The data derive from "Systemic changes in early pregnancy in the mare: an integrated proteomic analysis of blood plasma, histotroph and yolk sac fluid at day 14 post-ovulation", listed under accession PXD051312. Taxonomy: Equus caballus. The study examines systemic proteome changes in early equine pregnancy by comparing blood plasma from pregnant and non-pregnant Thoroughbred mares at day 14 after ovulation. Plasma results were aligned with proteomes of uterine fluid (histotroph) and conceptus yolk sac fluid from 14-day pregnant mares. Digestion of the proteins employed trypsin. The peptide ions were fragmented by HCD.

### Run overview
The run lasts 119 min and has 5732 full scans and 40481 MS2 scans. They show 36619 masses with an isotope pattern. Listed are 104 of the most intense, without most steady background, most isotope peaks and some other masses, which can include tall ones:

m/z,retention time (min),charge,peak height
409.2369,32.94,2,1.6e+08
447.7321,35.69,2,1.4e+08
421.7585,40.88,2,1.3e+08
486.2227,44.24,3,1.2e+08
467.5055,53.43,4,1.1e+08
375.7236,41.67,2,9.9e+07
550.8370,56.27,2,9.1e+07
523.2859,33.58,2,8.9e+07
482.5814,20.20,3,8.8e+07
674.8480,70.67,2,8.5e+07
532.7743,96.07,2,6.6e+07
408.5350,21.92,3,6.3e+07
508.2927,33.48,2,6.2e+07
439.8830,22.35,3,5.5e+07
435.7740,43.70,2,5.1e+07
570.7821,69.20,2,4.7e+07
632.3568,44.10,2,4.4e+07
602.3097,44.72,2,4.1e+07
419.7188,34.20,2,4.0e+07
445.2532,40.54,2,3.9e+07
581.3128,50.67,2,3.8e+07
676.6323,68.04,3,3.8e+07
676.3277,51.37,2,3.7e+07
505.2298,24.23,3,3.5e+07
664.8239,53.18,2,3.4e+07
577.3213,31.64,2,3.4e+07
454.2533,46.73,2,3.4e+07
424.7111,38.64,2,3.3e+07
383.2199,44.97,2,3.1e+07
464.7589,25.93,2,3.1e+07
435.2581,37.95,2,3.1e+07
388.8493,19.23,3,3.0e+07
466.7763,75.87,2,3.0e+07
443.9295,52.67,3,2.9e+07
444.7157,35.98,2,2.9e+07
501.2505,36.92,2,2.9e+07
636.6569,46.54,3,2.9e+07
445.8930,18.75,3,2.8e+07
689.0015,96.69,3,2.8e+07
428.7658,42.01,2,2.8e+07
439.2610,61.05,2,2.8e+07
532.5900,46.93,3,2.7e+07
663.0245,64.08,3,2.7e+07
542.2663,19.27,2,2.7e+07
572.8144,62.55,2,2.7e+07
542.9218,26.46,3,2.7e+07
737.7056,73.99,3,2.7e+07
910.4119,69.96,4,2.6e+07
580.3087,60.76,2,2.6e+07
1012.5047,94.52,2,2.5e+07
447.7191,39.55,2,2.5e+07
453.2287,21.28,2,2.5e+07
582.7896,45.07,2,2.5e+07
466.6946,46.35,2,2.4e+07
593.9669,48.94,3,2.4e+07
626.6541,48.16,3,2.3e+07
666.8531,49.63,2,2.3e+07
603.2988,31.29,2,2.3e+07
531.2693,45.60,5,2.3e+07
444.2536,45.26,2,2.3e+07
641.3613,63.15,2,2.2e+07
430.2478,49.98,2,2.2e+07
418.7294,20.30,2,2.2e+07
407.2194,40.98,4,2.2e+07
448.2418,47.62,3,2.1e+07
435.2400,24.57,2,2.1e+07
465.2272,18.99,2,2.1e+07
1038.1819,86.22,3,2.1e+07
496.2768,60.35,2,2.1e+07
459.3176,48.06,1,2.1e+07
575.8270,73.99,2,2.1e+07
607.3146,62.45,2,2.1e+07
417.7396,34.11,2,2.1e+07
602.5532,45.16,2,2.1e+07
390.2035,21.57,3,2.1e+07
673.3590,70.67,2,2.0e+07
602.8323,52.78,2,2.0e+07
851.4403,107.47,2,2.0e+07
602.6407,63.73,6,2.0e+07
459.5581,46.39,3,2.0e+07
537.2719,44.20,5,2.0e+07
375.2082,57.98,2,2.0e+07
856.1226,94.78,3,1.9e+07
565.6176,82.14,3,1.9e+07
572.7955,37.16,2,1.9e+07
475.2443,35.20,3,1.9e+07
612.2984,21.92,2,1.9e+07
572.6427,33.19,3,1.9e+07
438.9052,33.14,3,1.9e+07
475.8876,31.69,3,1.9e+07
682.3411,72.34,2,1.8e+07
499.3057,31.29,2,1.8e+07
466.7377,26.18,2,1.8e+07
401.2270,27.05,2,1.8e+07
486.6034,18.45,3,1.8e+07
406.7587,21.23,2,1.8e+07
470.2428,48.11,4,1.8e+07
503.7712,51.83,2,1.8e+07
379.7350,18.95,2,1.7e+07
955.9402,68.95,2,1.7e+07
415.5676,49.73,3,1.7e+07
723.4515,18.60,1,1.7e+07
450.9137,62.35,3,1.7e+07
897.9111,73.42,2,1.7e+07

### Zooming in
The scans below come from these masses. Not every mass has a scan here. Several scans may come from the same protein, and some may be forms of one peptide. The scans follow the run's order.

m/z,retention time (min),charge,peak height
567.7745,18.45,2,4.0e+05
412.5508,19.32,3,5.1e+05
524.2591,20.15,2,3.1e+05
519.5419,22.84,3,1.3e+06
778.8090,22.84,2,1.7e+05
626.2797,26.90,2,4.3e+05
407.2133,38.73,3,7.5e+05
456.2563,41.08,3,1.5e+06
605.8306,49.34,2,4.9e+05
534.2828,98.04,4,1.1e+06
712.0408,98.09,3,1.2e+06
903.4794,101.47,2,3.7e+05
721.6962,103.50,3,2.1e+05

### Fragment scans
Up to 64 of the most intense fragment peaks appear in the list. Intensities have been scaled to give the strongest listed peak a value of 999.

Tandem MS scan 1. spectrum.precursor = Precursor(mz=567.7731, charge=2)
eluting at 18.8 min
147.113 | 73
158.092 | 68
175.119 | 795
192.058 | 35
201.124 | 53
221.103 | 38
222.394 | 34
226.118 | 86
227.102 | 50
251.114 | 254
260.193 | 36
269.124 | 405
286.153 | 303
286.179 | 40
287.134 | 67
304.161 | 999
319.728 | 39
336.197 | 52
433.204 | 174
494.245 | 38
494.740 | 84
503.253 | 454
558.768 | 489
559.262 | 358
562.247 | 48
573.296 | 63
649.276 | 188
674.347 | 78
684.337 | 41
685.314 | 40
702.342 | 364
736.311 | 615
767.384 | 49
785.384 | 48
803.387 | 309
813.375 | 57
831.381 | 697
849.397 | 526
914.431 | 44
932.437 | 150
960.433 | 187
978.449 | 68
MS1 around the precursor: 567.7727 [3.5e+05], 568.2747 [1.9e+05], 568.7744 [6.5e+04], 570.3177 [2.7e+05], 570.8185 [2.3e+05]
What each peak is: y1 (175.119); y2 (304.161); y3 (433.204); y4 (562.247); y5 (649.276); y6 (736.311); y7 (849.397); y8^2+ (503.253); b2 (286.153); b5 (573.296); b6 (702.342); b7 (831.381); b8 (960.433); y1-NH3 (158.092); y2-NH3 (287.134); y8-H2O^2+ (494.245); y8-NH3^2+ (494.740); b2-NH3 (269.124); b6-H2O (684.337); b6-NH3 (685.314); b7-H2O (813.375); a6 (674.347); a7 (803.387); a8 (932.437); p-H2O^2+ (558.768); p-NH3^2+ (559.262); int. IS (201.124)
Best match: ERISSEEER (high, 99%)
From: Coiled-coil-helix-coiled-coil-helix domain containing 3 (CHCHD3, A0A3Q2IFZ3)

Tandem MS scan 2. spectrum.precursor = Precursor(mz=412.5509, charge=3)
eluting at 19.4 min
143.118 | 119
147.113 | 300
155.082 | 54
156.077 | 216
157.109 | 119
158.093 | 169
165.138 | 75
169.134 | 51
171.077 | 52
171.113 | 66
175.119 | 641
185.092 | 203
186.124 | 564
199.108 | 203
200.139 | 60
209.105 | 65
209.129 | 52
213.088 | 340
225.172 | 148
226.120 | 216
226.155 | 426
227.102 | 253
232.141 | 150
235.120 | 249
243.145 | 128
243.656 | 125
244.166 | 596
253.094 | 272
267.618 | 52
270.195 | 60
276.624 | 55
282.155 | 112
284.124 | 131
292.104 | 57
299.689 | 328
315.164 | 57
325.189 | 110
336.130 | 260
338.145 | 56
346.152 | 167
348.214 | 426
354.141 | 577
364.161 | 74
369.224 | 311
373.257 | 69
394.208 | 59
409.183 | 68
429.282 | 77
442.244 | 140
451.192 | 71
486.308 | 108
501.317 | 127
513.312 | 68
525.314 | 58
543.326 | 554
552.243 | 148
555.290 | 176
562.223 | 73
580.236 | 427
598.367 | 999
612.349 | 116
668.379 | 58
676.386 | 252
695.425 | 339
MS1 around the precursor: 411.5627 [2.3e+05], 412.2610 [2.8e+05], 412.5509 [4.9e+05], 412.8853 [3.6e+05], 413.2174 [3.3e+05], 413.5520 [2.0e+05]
What each peak is: y1 (147.113); y2 (244.166); y4 (429.282); y5 (486.308); y5^2+ (243.656); y6 (543.326); b3 (354.141); b4 (451.192); b5 (580.236); y2-H2O (226.155); b3-H2O (336.130); b5-H2O (562.223); a5 (552.243); int. GGK (243.145); int. HPE-H2O (346.152); int. HPE (364.161)
Best match: TDHPEIGGGKPK (high, 99%)
From: MICOS complex subunit MIC60 (IMMT, F6R6Y0)

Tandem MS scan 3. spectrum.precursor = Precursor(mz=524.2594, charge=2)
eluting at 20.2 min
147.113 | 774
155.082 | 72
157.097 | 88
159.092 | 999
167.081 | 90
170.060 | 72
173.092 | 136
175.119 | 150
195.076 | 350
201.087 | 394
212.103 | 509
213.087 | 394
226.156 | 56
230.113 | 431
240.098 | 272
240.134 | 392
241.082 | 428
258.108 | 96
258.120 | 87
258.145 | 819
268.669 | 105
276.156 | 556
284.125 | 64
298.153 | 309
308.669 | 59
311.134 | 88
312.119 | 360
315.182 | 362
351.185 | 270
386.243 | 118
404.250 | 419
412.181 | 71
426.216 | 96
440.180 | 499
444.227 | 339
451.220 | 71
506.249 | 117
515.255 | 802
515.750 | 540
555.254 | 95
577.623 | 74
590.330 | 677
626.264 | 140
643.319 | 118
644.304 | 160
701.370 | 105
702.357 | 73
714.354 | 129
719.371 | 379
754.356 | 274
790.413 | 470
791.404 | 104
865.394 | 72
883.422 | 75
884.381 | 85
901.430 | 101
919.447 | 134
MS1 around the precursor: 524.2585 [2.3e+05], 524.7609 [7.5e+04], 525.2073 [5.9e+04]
What each peak is: y1 (147.113); y2 (276.156); y3 (404.250); y4 (590.330); y5 (719.371); y6 (790.413); y7 (919.447); b2 (258.108); y2-H2O (258.145); y3-H2O (386.243); y5-H2O^2+ (351.185); y7-H2O^2+ (451.220); b2-H2O (240.098); b2-NH3 (241.082); b3-H2O (311.134); b3-NH3 (312.119); b4-H2O (440.180); b6-H2O (754.356); b7-NH3 (884.381); a2 (230.113); p-H2O^2+ (515.255); p-NH3^2+ (515.750); int. EA-CO (173.092); int. EA (201.087); int. WK (315.182); int. EWK-H2O (426.216); int. EWK (444.227); immonium W (159.092)
Best match: QEAEWKEK (high, 99%)
From: Clathrin light chain (CLTA, A0A9L0QZM6)

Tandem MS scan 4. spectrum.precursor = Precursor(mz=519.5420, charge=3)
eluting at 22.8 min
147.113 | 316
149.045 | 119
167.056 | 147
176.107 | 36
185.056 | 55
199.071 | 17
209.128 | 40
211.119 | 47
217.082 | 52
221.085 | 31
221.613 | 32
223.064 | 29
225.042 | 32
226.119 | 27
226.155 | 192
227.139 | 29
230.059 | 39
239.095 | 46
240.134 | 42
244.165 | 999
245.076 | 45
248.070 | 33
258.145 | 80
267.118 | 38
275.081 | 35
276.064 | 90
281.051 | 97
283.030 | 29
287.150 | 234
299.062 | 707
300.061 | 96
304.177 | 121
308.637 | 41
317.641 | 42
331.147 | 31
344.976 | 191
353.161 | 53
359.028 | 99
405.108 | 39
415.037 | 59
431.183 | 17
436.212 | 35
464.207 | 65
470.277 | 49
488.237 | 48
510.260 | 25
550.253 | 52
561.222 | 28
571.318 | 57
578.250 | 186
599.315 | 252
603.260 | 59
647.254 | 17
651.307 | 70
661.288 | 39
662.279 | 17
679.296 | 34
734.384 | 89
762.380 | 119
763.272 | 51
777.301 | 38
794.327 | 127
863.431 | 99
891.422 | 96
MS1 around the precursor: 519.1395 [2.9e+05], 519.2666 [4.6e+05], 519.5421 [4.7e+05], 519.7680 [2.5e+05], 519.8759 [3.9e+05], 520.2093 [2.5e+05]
What each peak is: y1 (147.113); y2 (244.165); y4 (488.237); y5 (603.260); b2 (304.177); b3 (464.207); b4 (578.250); b5 (679.296); b6 (794.327); y2-H2O (226.155); y2-NH3 (227.139); b2-NH3 (287.150); b4-NH3 (561.222); b5-H2O (661.288); b5-H2O^2+ (331.147); b6-NH3 (777.301); a3 (436.212); a4 (550.253); a5 (651.307); int. C[+57.0215]DE (405.108); int. RC[+57.0215]N (431.183)
Best match: FRC[+57.0215]NTDC[+57.0215]DEDPK (high, 99%)
From: Alpha-galactosidase (NAGA, A0A3Q2HXM5)

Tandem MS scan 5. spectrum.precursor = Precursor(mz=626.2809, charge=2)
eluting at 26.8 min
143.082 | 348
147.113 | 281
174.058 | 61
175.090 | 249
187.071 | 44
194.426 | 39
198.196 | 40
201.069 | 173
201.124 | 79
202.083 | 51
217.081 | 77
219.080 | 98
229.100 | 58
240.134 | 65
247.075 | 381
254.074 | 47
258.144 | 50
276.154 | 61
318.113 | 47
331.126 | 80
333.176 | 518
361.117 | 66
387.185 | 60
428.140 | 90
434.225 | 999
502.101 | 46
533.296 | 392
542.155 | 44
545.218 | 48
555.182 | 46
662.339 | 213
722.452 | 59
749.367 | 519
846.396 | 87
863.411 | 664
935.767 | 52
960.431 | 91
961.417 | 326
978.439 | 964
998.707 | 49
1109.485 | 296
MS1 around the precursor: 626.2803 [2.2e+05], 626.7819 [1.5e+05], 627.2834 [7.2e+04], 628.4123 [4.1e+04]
What each peak is: y1 (147.113); y2 (276.154); y3 (333.176); y4 (434.225); y5 (533.296); y6 (662.339); y7 (749.367); y8 (863.411); y9 (978.439); y10 (1109.485); b2 (143.082); y2-H2O (258.144); y8-NH3 (846.396); y9-H2O (960.431); y9-NH3 (961.417); int. GE (187.071); int. VT (201.124); int. NS (202.083); int. SE (217.081); int. MD-CO (219.080); int. MD (247.075); int. AMD (318.113); int. NSE (331.126); int. MDN (361.117); int. EVTG (387.185)
Best match: AAMDNSEVTGEK (high, 99%)
From: MICOS complex subunit MIC60 (IMMT, F6R6Y0)

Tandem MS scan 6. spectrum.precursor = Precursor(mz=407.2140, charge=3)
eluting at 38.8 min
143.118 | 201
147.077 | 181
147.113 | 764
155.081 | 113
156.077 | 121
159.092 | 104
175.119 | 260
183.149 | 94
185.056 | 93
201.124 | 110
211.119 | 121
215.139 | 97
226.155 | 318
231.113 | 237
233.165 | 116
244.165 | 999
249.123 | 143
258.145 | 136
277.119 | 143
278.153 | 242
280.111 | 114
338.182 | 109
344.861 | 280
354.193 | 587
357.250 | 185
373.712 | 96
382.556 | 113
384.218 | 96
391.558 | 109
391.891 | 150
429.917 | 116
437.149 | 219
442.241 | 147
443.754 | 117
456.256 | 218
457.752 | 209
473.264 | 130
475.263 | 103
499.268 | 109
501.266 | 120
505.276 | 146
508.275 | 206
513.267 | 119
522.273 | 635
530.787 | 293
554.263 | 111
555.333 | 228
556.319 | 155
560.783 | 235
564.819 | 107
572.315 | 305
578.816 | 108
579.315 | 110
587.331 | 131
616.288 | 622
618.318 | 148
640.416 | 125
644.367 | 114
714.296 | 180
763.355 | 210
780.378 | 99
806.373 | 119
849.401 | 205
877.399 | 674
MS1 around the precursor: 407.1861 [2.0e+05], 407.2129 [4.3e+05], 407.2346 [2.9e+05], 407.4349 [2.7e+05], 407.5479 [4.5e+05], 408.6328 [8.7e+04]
What each peak is: y1 (147.113); y2 (244.165); y4 (505.276); y9^2+ (560.783); y2-H2O (226.155); a2 (143.118)
Best match: VARLC[+57.0215]DFNPK (fairly high, 90%)
From: Clathrin light chain (CLTA, A0A9L0QZM6)

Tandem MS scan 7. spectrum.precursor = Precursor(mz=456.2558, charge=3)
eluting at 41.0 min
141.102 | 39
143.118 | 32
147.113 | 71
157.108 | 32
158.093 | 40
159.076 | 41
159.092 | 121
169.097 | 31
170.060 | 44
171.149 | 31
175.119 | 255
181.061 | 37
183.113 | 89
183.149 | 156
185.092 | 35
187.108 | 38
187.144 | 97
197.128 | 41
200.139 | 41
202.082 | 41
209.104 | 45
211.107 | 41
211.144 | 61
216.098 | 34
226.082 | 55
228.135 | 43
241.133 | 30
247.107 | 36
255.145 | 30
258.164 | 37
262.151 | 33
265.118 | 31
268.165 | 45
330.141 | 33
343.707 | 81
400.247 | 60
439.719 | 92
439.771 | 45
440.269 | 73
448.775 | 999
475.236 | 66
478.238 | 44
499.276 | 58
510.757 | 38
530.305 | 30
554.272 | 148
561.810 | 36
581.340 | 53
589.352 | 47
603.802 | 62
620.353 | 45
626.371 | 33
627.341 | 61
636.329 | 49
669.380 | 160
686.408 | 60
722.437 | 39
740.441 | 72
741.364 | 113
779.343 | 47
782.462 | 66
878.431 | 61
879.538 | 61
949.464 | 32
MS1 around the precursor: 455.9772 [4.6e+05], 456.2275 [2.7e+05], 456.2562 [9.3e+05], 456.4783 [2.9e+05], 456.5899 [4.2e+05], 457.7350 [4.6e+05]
What each peak is: y1 (175.119); y6 (686.408); y6^2+ (343.707); y7^2+ (400.247); y8^2+ (448.775); y11^2+ (627.341); b2 (228.135); y1-H2O (157.108); y1-NH3 (158.093); y4-NH3 (499.276); y6-NH3 (669.380); y7-NH3 (782.462); y8-NH3^2+ (440.269); y10-NH3^2+ (561.810); b2-NH3 (211.107); a2 (200.139); int. PL-CO (183.149); int. PL (211.144); int. PLG (268.165)
Best match: INQDPLGIQGRR (high, 99%)
From: Alpha-galactosidase (NAGA, A0A3Q2HXM5)

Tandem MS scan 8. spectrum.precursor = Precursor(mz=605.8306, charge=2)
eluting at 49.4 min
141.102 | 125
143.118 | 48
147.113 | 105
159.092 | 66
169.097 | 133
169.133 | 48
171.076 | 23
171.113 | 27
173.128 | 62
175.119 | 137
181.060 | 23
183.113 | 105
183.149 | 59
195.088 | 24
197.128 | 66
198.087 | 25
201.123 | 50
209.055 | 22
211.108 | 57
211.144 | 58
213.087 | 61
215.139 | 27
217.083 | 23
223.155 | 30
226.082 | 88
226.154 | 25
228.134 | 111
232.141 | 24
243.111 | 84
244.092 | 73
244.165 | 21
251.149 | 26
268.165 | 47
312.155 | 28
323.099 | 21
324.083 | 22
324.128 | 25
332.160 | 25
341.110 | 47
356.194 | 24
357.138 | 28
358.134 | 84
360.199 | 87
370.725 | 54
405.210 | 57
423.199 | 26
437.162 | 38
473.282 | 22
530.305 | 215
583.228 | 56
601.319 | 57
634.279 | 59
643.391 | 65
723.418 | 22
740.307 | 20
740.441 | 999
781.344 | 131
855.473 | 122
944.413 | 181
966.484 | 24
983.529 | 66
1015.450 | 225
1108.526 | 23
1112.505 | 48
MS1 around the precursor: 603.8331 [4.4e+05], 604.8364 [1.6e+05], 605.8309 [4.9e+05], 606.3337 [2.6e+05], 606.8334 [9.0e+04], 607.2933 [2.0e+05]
Against scan 7, the neutral mass is about 156.10 Da lighter. Shared peaks include scan 7's b2 and y1. Moved by the same mass, divided by the ion's charge: scan 7's y6 to 530.305 (y5 here), y8^2+ to 370.725 (y7^2+ here).
What each peak is: y1 (175.119); y2 (232.141); y3 (360.199); y4 (473.282); y5 (530.305); y6 (643.391); y7 (740.441); y7^2+ (370.725); y8 (855.473); y9 (983.529); b2 (228.134); b3 (356.194); y7-NH3 (723.418); b2-NH3 (211.108); int. LG-CO (143.118); int. LG (171.113); int. PL-CO (183.149); int. PL (211.144); int. DP (213.087); int. NQ (243.111); int. QD (244.092); int. PLG (268.165); int. NQD (358.134)
Best match: INQDPLGIQGR (high, 99%)
From: Alpha-galactosidase (NAGA, A0A3Q2HXM5)

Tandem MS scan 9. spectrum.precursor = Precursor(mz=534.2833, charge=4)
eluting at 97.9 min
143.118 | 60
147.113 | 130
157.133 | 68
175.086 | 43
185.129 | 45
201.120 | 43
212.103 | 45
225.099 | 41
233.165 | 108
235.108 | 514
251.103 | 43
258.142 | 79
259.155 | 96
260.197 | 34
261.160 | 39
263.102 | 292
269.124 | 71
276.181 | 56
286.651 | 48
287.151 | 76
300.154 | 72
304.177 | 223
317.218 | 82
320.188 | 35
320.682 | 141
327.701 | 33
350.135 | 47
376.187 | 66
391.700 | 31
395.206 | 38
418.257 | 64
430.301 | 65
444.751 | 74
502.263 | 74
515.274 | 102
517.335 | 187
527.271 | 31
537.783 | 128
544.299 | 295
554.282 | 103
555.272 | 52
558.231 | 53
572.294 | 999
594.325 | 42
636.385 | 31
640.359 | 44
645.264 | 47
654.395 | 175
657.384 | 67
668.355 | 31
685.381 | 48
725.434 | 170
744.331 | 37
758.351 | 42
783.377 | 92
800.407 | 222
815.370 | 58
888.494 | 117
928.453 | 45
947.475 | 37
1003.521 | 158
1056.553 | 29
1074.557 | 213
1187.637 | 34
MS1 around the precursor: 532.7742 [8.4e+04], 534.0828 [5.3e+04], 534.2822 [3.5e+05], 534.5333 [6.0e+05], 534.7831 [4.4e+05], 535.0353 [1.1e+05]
What each peak is: y1 (147.113); y2 (260.197); y3 (317.218); y4 (430.301); y5 (517.335); y6 (654.395); y6^2+ (327.701); y7 (725.434); y8 (888.494); y8^2+ (444.751); y9 (1003.521); y9^2+ (502.263); y10 (1074.557); y10^2+ (537.783); y11 (1187.637); y11^2+ (594.325); b2 (304.177); b3^2+ (201.120); b4 (515.274); b4^2+ (258.142); b5 (572.294); b5^2+ (286.651); b6 (685.381); b7 (800.407); b8 (947.475); y6-H2O (636.385); y10-H2O (1056.553); b2-NH3 (287.151); b5-H2O (554.282); b5-NH3 (555.272); b6-NH3 (668.355); b7-NH3 (783.377); b7-H2O^2+ (391.700); a2 (276.181); a5 (544.299); a6 (657.384); int. LA-CO (157.133); int. LA (185.129); int. PN (212.103); int. HS (225.099); int. FL-CO (233.165); int. YA (235.108); int. FL (261.160); int. DF (263.102); int. PNG (269.124); int. LAD (300.154); int. ADY (350.135); int. IDF (376.187); int. HSLG (395.206)
Best match: RFPNGIDFLADYAHSLGLK (high, 99%)
From: Alpha-galactosidase (NAGA, A0A3Q2HXM5)

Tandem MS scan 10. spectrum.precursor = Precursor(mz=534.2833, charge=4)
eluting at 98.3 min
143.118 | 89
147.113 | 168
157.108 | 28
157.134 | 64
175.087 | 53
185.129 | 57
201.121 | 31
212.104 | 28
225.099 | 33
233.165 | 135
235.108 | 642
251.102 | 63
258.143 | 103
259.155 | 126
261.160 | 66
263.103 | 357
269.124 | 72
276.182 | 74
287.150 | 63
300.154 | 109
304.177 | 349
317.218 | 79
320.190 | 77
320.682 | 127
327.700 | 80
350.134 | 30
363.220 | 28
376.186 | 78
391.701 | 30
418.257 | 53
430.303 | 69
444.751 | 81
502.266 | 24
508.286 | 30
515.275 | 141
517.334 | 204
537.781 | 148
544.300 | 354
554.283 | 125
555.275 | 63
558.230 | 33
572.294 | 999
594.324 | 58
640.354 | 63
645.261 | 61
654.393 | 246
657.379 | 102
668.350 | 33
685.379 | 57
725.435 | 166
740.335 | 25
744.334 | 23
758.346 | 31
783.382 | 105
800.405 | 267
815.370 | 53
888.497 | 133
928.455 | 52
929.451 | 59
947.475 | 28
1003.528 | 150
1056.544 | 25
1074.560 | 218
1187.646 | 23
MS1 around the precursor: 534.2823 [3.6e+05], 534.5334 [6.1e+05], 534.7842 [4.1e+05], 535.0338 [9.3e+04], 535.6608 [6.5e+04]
Same precursor as scan 9 and at about the same time. The peaks in common include that scan's y8, y8^2+, y9, y9^2+, y10, y10^2+, y11 and y11^2+.
What each peak is: y1 (147.113); y3 (317.218); y4 (430.303); y5 (517.334); y6 (654.393); y6^2+ (327.700); y7 (725.435); y7^2+ (363.220); y8 (888.497); y8^2+ (444.751); y9 (1003.528); y9^2+ (502.266); y10 (1074.560); y10^2+ (537.781); y11 (1187.646); y11^2+ (594.324); b2 (304.177); b3^2+ (201.121); b4 (515.275); b4^2+ (258.143); b5 (572.294); b6 (685.379); b7 (800.405); b8 (947.475); y10-H2O (1056.544); b2-NH3 (287.150); b5-H2O (554.283); b6-NH3 (668.350); b7-NH3 (783.382); b7-H2O^2+ (391.701); a2 (276.182); a5 (544.300); a6 (657.379); int. LA-CO (157.134); int. LA (185.129); int. PN (212.104); int. HS (225.099); int. FL-CO (233.165); int. YA (235.108); int. FL (261.160); int. DF (263.103); int. PNG (269.124); int. LAD (300.154); int. ADY (350.134); int. IDF (376.186)
Best match: RFPNGIDFLADYAHSLGLK (high, 99%)
From: Alpha-galactosidase (NAGA, A0A3Q2HXM5)

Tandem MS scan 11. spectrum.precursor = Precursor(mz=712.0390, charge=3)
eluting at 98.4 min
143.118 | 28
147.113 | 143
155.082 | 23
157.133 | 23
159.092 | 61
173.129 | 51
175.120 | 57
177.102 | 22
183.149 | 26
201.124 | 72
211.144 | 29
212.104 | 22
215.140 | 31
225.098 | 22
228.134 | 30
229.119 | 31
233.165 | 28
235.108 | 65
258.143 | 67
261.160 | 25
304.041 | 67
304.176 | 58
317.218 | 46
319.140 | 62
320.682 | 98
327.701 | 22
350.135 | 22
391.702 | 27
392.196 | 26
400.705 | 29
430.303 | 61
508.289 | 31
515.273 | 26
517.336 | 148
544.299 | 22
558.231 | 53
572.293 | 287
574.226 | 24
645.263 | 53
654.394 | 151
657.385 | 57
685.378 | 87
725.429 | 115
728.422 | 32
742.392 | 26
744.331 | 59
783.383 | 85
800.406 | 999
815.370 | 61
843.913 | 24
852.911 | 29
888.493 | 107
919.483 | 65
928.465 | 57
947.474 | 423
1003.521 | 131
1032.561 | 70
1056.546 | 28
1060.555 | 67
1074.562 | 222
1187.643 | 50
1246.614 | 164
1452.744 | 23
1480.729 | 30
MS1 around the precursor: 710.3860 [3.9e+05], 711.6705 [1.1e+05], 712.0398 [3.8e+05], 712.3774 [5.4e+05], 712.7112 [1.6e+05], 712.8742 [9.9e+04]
The same neutral mass as scan 9, in a different charge state and at about the same time. Shared peaks include scan 9's y5, y6, y6^2+, y7, y8, y9, y10 and y11.
What each peak is: y1 (147.113); y3 (317.218); y4 (430.303); y5 (517.336); y6 (654.394); y6^2+ (327.701); y7 (725.429); y8 (888.493); y9 (1003.521); y10 (1074.562); y11 (1187.643); b2 (304.176); b4 (515.273); b4^2+ (258.143); b5 (572.293); b6 (685.378); b7 (800.406); b7^2+ (400.705); b8 (947.474); b9 (1060.555); b11 (1246.614); b13 (1480.729); b15^2+ (852.911); y10-H2O (1056.546); b7-NH3 (783.383); b7-H2O^2+ (391.702); b7-NH3^2+ (392.196); b15-H2O^2+ (843.913); a5 (544.299); a6 (657.385); a8 (919.483); a9 (1032.561); int. SL-CO (173.129); int. SL (201.124); int. PN (212.104); int. HS (225.098); int. ID (229.119); int. FL-CO (233.165); int. YA (235.108); int. FL (261.160); int. ADY (350.135)
Best match: RFPNGIDFLADYAHSLGLK (high, 99%)
From: Alpha-galactosidase (NAGA, A0A3Q2HXM5)

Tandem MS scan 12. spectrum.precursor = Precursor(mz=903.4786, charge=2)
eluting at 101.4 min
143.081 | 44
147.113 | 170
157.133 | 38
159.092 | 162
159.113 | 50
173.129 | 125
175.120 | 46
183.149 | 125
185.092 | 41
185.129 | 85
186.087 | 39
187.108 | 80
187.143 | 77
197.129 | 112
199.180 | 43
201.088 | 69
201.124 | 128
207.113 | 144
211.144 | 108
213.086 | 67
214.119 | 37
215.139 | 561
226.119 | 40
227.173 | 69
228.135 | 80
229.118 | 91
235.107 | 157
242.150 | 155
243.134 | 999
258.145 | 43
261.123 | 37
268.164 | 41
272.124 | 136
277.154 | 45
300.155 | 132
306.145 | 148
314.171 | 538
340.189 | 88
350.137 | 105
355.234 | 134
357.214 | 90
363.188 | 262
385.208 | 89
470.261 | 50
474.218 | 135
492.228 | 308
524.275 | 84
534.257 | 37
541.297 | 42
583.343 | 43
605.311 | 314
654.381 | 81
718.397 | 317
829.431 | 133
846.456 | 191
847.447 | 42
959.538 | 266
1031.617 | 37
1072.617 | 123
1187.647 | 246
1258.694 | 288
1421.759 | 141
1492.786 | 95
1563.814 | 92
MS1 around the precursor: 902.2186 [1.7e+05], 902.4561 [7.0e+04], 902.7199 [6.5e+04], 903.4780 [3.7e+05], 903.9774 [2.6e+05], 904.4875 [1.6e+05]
What each peak is: y1 (147.113); y3 (363.188); y4 (492.228); y5 (605.311); y6 (718.397); y7 (846.456); y8 (959.538); y9 (1072.617); y10 (1187.647); y11 (1258.694); y12 (1421.759); y13 (1492.786); y14 (1563.814); b2 (243.134); b3 (314.171); b4 (385.208); y2-H2O (258.145); y4-H2O (474.218); y7-NH3 (829.431); a2 (215.139); a4 (357.214); int. AA (143.081); int. LL-CO (199.180); int. EA (201.088); int. DL-CO (201.124); int. AY-CO (207.113); int. LL (227.173); int. DL (229.118); int. AY (235.107); int. LQ (242.150); int. EAA (272.124); int. ADL (300.155); int. AAY (306.145); int. YAD (350.137); int. LLQ (355.234); int. DLLQ (470.261)
Best match: LEAAYADLLQLIESEK (high, 99%)
From: Tubulin-specific chaperone A (TBCA, F6XV30)

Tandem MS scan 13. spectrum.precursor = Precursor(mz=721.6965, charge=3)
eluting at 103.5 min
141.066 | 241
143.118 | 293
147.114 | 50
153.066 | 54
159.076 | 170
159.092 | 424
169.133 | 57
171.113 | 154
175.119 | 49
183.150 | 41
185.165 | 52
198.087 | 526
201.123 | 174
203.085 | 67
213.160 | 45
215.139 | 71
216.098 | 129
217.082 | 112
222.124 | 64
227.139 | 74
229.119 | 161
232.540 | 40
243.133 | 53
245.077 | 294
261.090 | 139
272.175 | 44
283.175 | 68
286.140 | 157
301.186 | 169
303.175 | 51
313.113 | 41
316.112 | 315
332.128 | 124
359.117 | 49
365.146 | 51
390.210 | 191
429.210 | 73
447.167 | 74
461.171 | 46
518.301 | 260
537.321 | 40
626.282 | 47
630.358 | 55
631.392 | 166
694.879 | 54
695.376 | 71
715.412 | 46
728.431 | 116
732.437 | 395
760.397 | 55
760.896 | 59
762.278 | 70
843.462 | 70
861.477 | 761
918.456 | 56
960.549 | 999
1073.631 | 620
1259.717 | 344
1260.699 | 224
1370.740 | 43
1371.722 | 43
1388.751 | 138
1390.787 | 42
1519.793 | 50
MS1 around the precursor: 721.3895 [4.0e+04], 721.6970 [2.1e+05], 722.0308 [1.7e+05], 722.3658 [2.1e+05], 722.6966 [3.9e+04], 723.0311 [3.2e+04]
What each peak is: y2 (303.175); y3 (390.210); y4 (518.301); y5 (631.392); y6 (732.437); y7 (861.477); y8 (960.549); y9 (1073.631); y9^2+ (537.321); y10 (1259.717); y10^2+ (630.358); y11 (1388.751); y11^2+ (694.879); y12 (1519.793); y12^2+ (760.397); b2 (159.076); b3 (216.098); y6-NH3 (715.412); y7-H2O (843.462); y11-H2O (1370.740); y11-NH3 (1371.722); b2-H2O (141.066); b3-H2O (198.087); b7-H2O (626.282); int. GL-CO (143.118); int. GL (171.113); int. LV-CO (185.165); int. LD-CO (201.123); int. AM (203.085); int. LV (213.160); int. TL (215.139); int. DE-CO (217.082); int. LD (229.119); int. DE (245.077); int. ME (261.090); int. GLD (286.140); int. DEA (316.112); int. EAM (332.128); int. EWL (429.210); int. MEW (447.167); int. EAME (461.171); immonium W (159.092); y11^2+ isotope (695.376); y12^2+ isotope (760.896)
Best match: GTGLDEAMEWLVETLKSRQ (high, 99%)
From: ADP-ribosylation factor-like protein 1 (ARL1, A0A3Q2HKK7)

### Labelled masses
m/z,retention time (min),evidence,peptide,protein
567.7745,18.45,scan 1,ERISSEEER,CHCHD3
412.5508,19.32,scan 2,TDHPEIGGGKPK,IMMT
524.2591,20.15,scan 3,QEAEWKEK,CLTA
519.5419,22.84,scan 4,FRC[+57.0215]NTDC[+57.0215]DEDPK,NAGA
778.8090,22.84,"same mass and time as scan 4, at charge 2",FRC[+57.0215]NTDC[+57.0215]DEDPK,NAGA
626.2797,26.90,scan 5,AAMDNSEVTGEK,IMMT
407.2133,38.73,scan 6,VARLC[+57.0215]DFNPK,CLTA
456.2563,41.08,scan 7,INQDPLGIQGRR,NAGA
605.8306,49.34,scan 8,INQDPLGIQGR,NAGA
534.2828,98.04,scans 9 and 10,RFPNGIDFLADYAHSLGLK,NAGA
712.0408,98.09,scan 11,RFPNGIDFLADYAHSLGLK,NAGA
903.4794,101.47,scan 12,LEAAYADLLQLIESEK,TBCA
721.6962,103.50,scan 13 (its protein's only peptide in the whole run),GTGLDEAMEWLVETLKSRQ,ARL1 (rests on one peptide)

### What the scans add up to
- Scans 2 and 5: 2 peptides of MICOS complex subunit MIC60 (IMMT, F6R6Y0). These scans cover residues 169-180 and 256-267 of its 756 residues.
- Scans 3 and 6: 2 peptides of Clathrin light chain (CLTA, A0A9L0QZM6). These scans cover residues 122-129 and 175-184 of its 209 residues.
- Scans 4, 7, 8, 9, 10 and 11: 4 peptides of Alpha-galactosidase (NAGA, A0A3Q2HXM5). These scans cover residues 40-51, 101-119 and 309-320 of its 413 residues.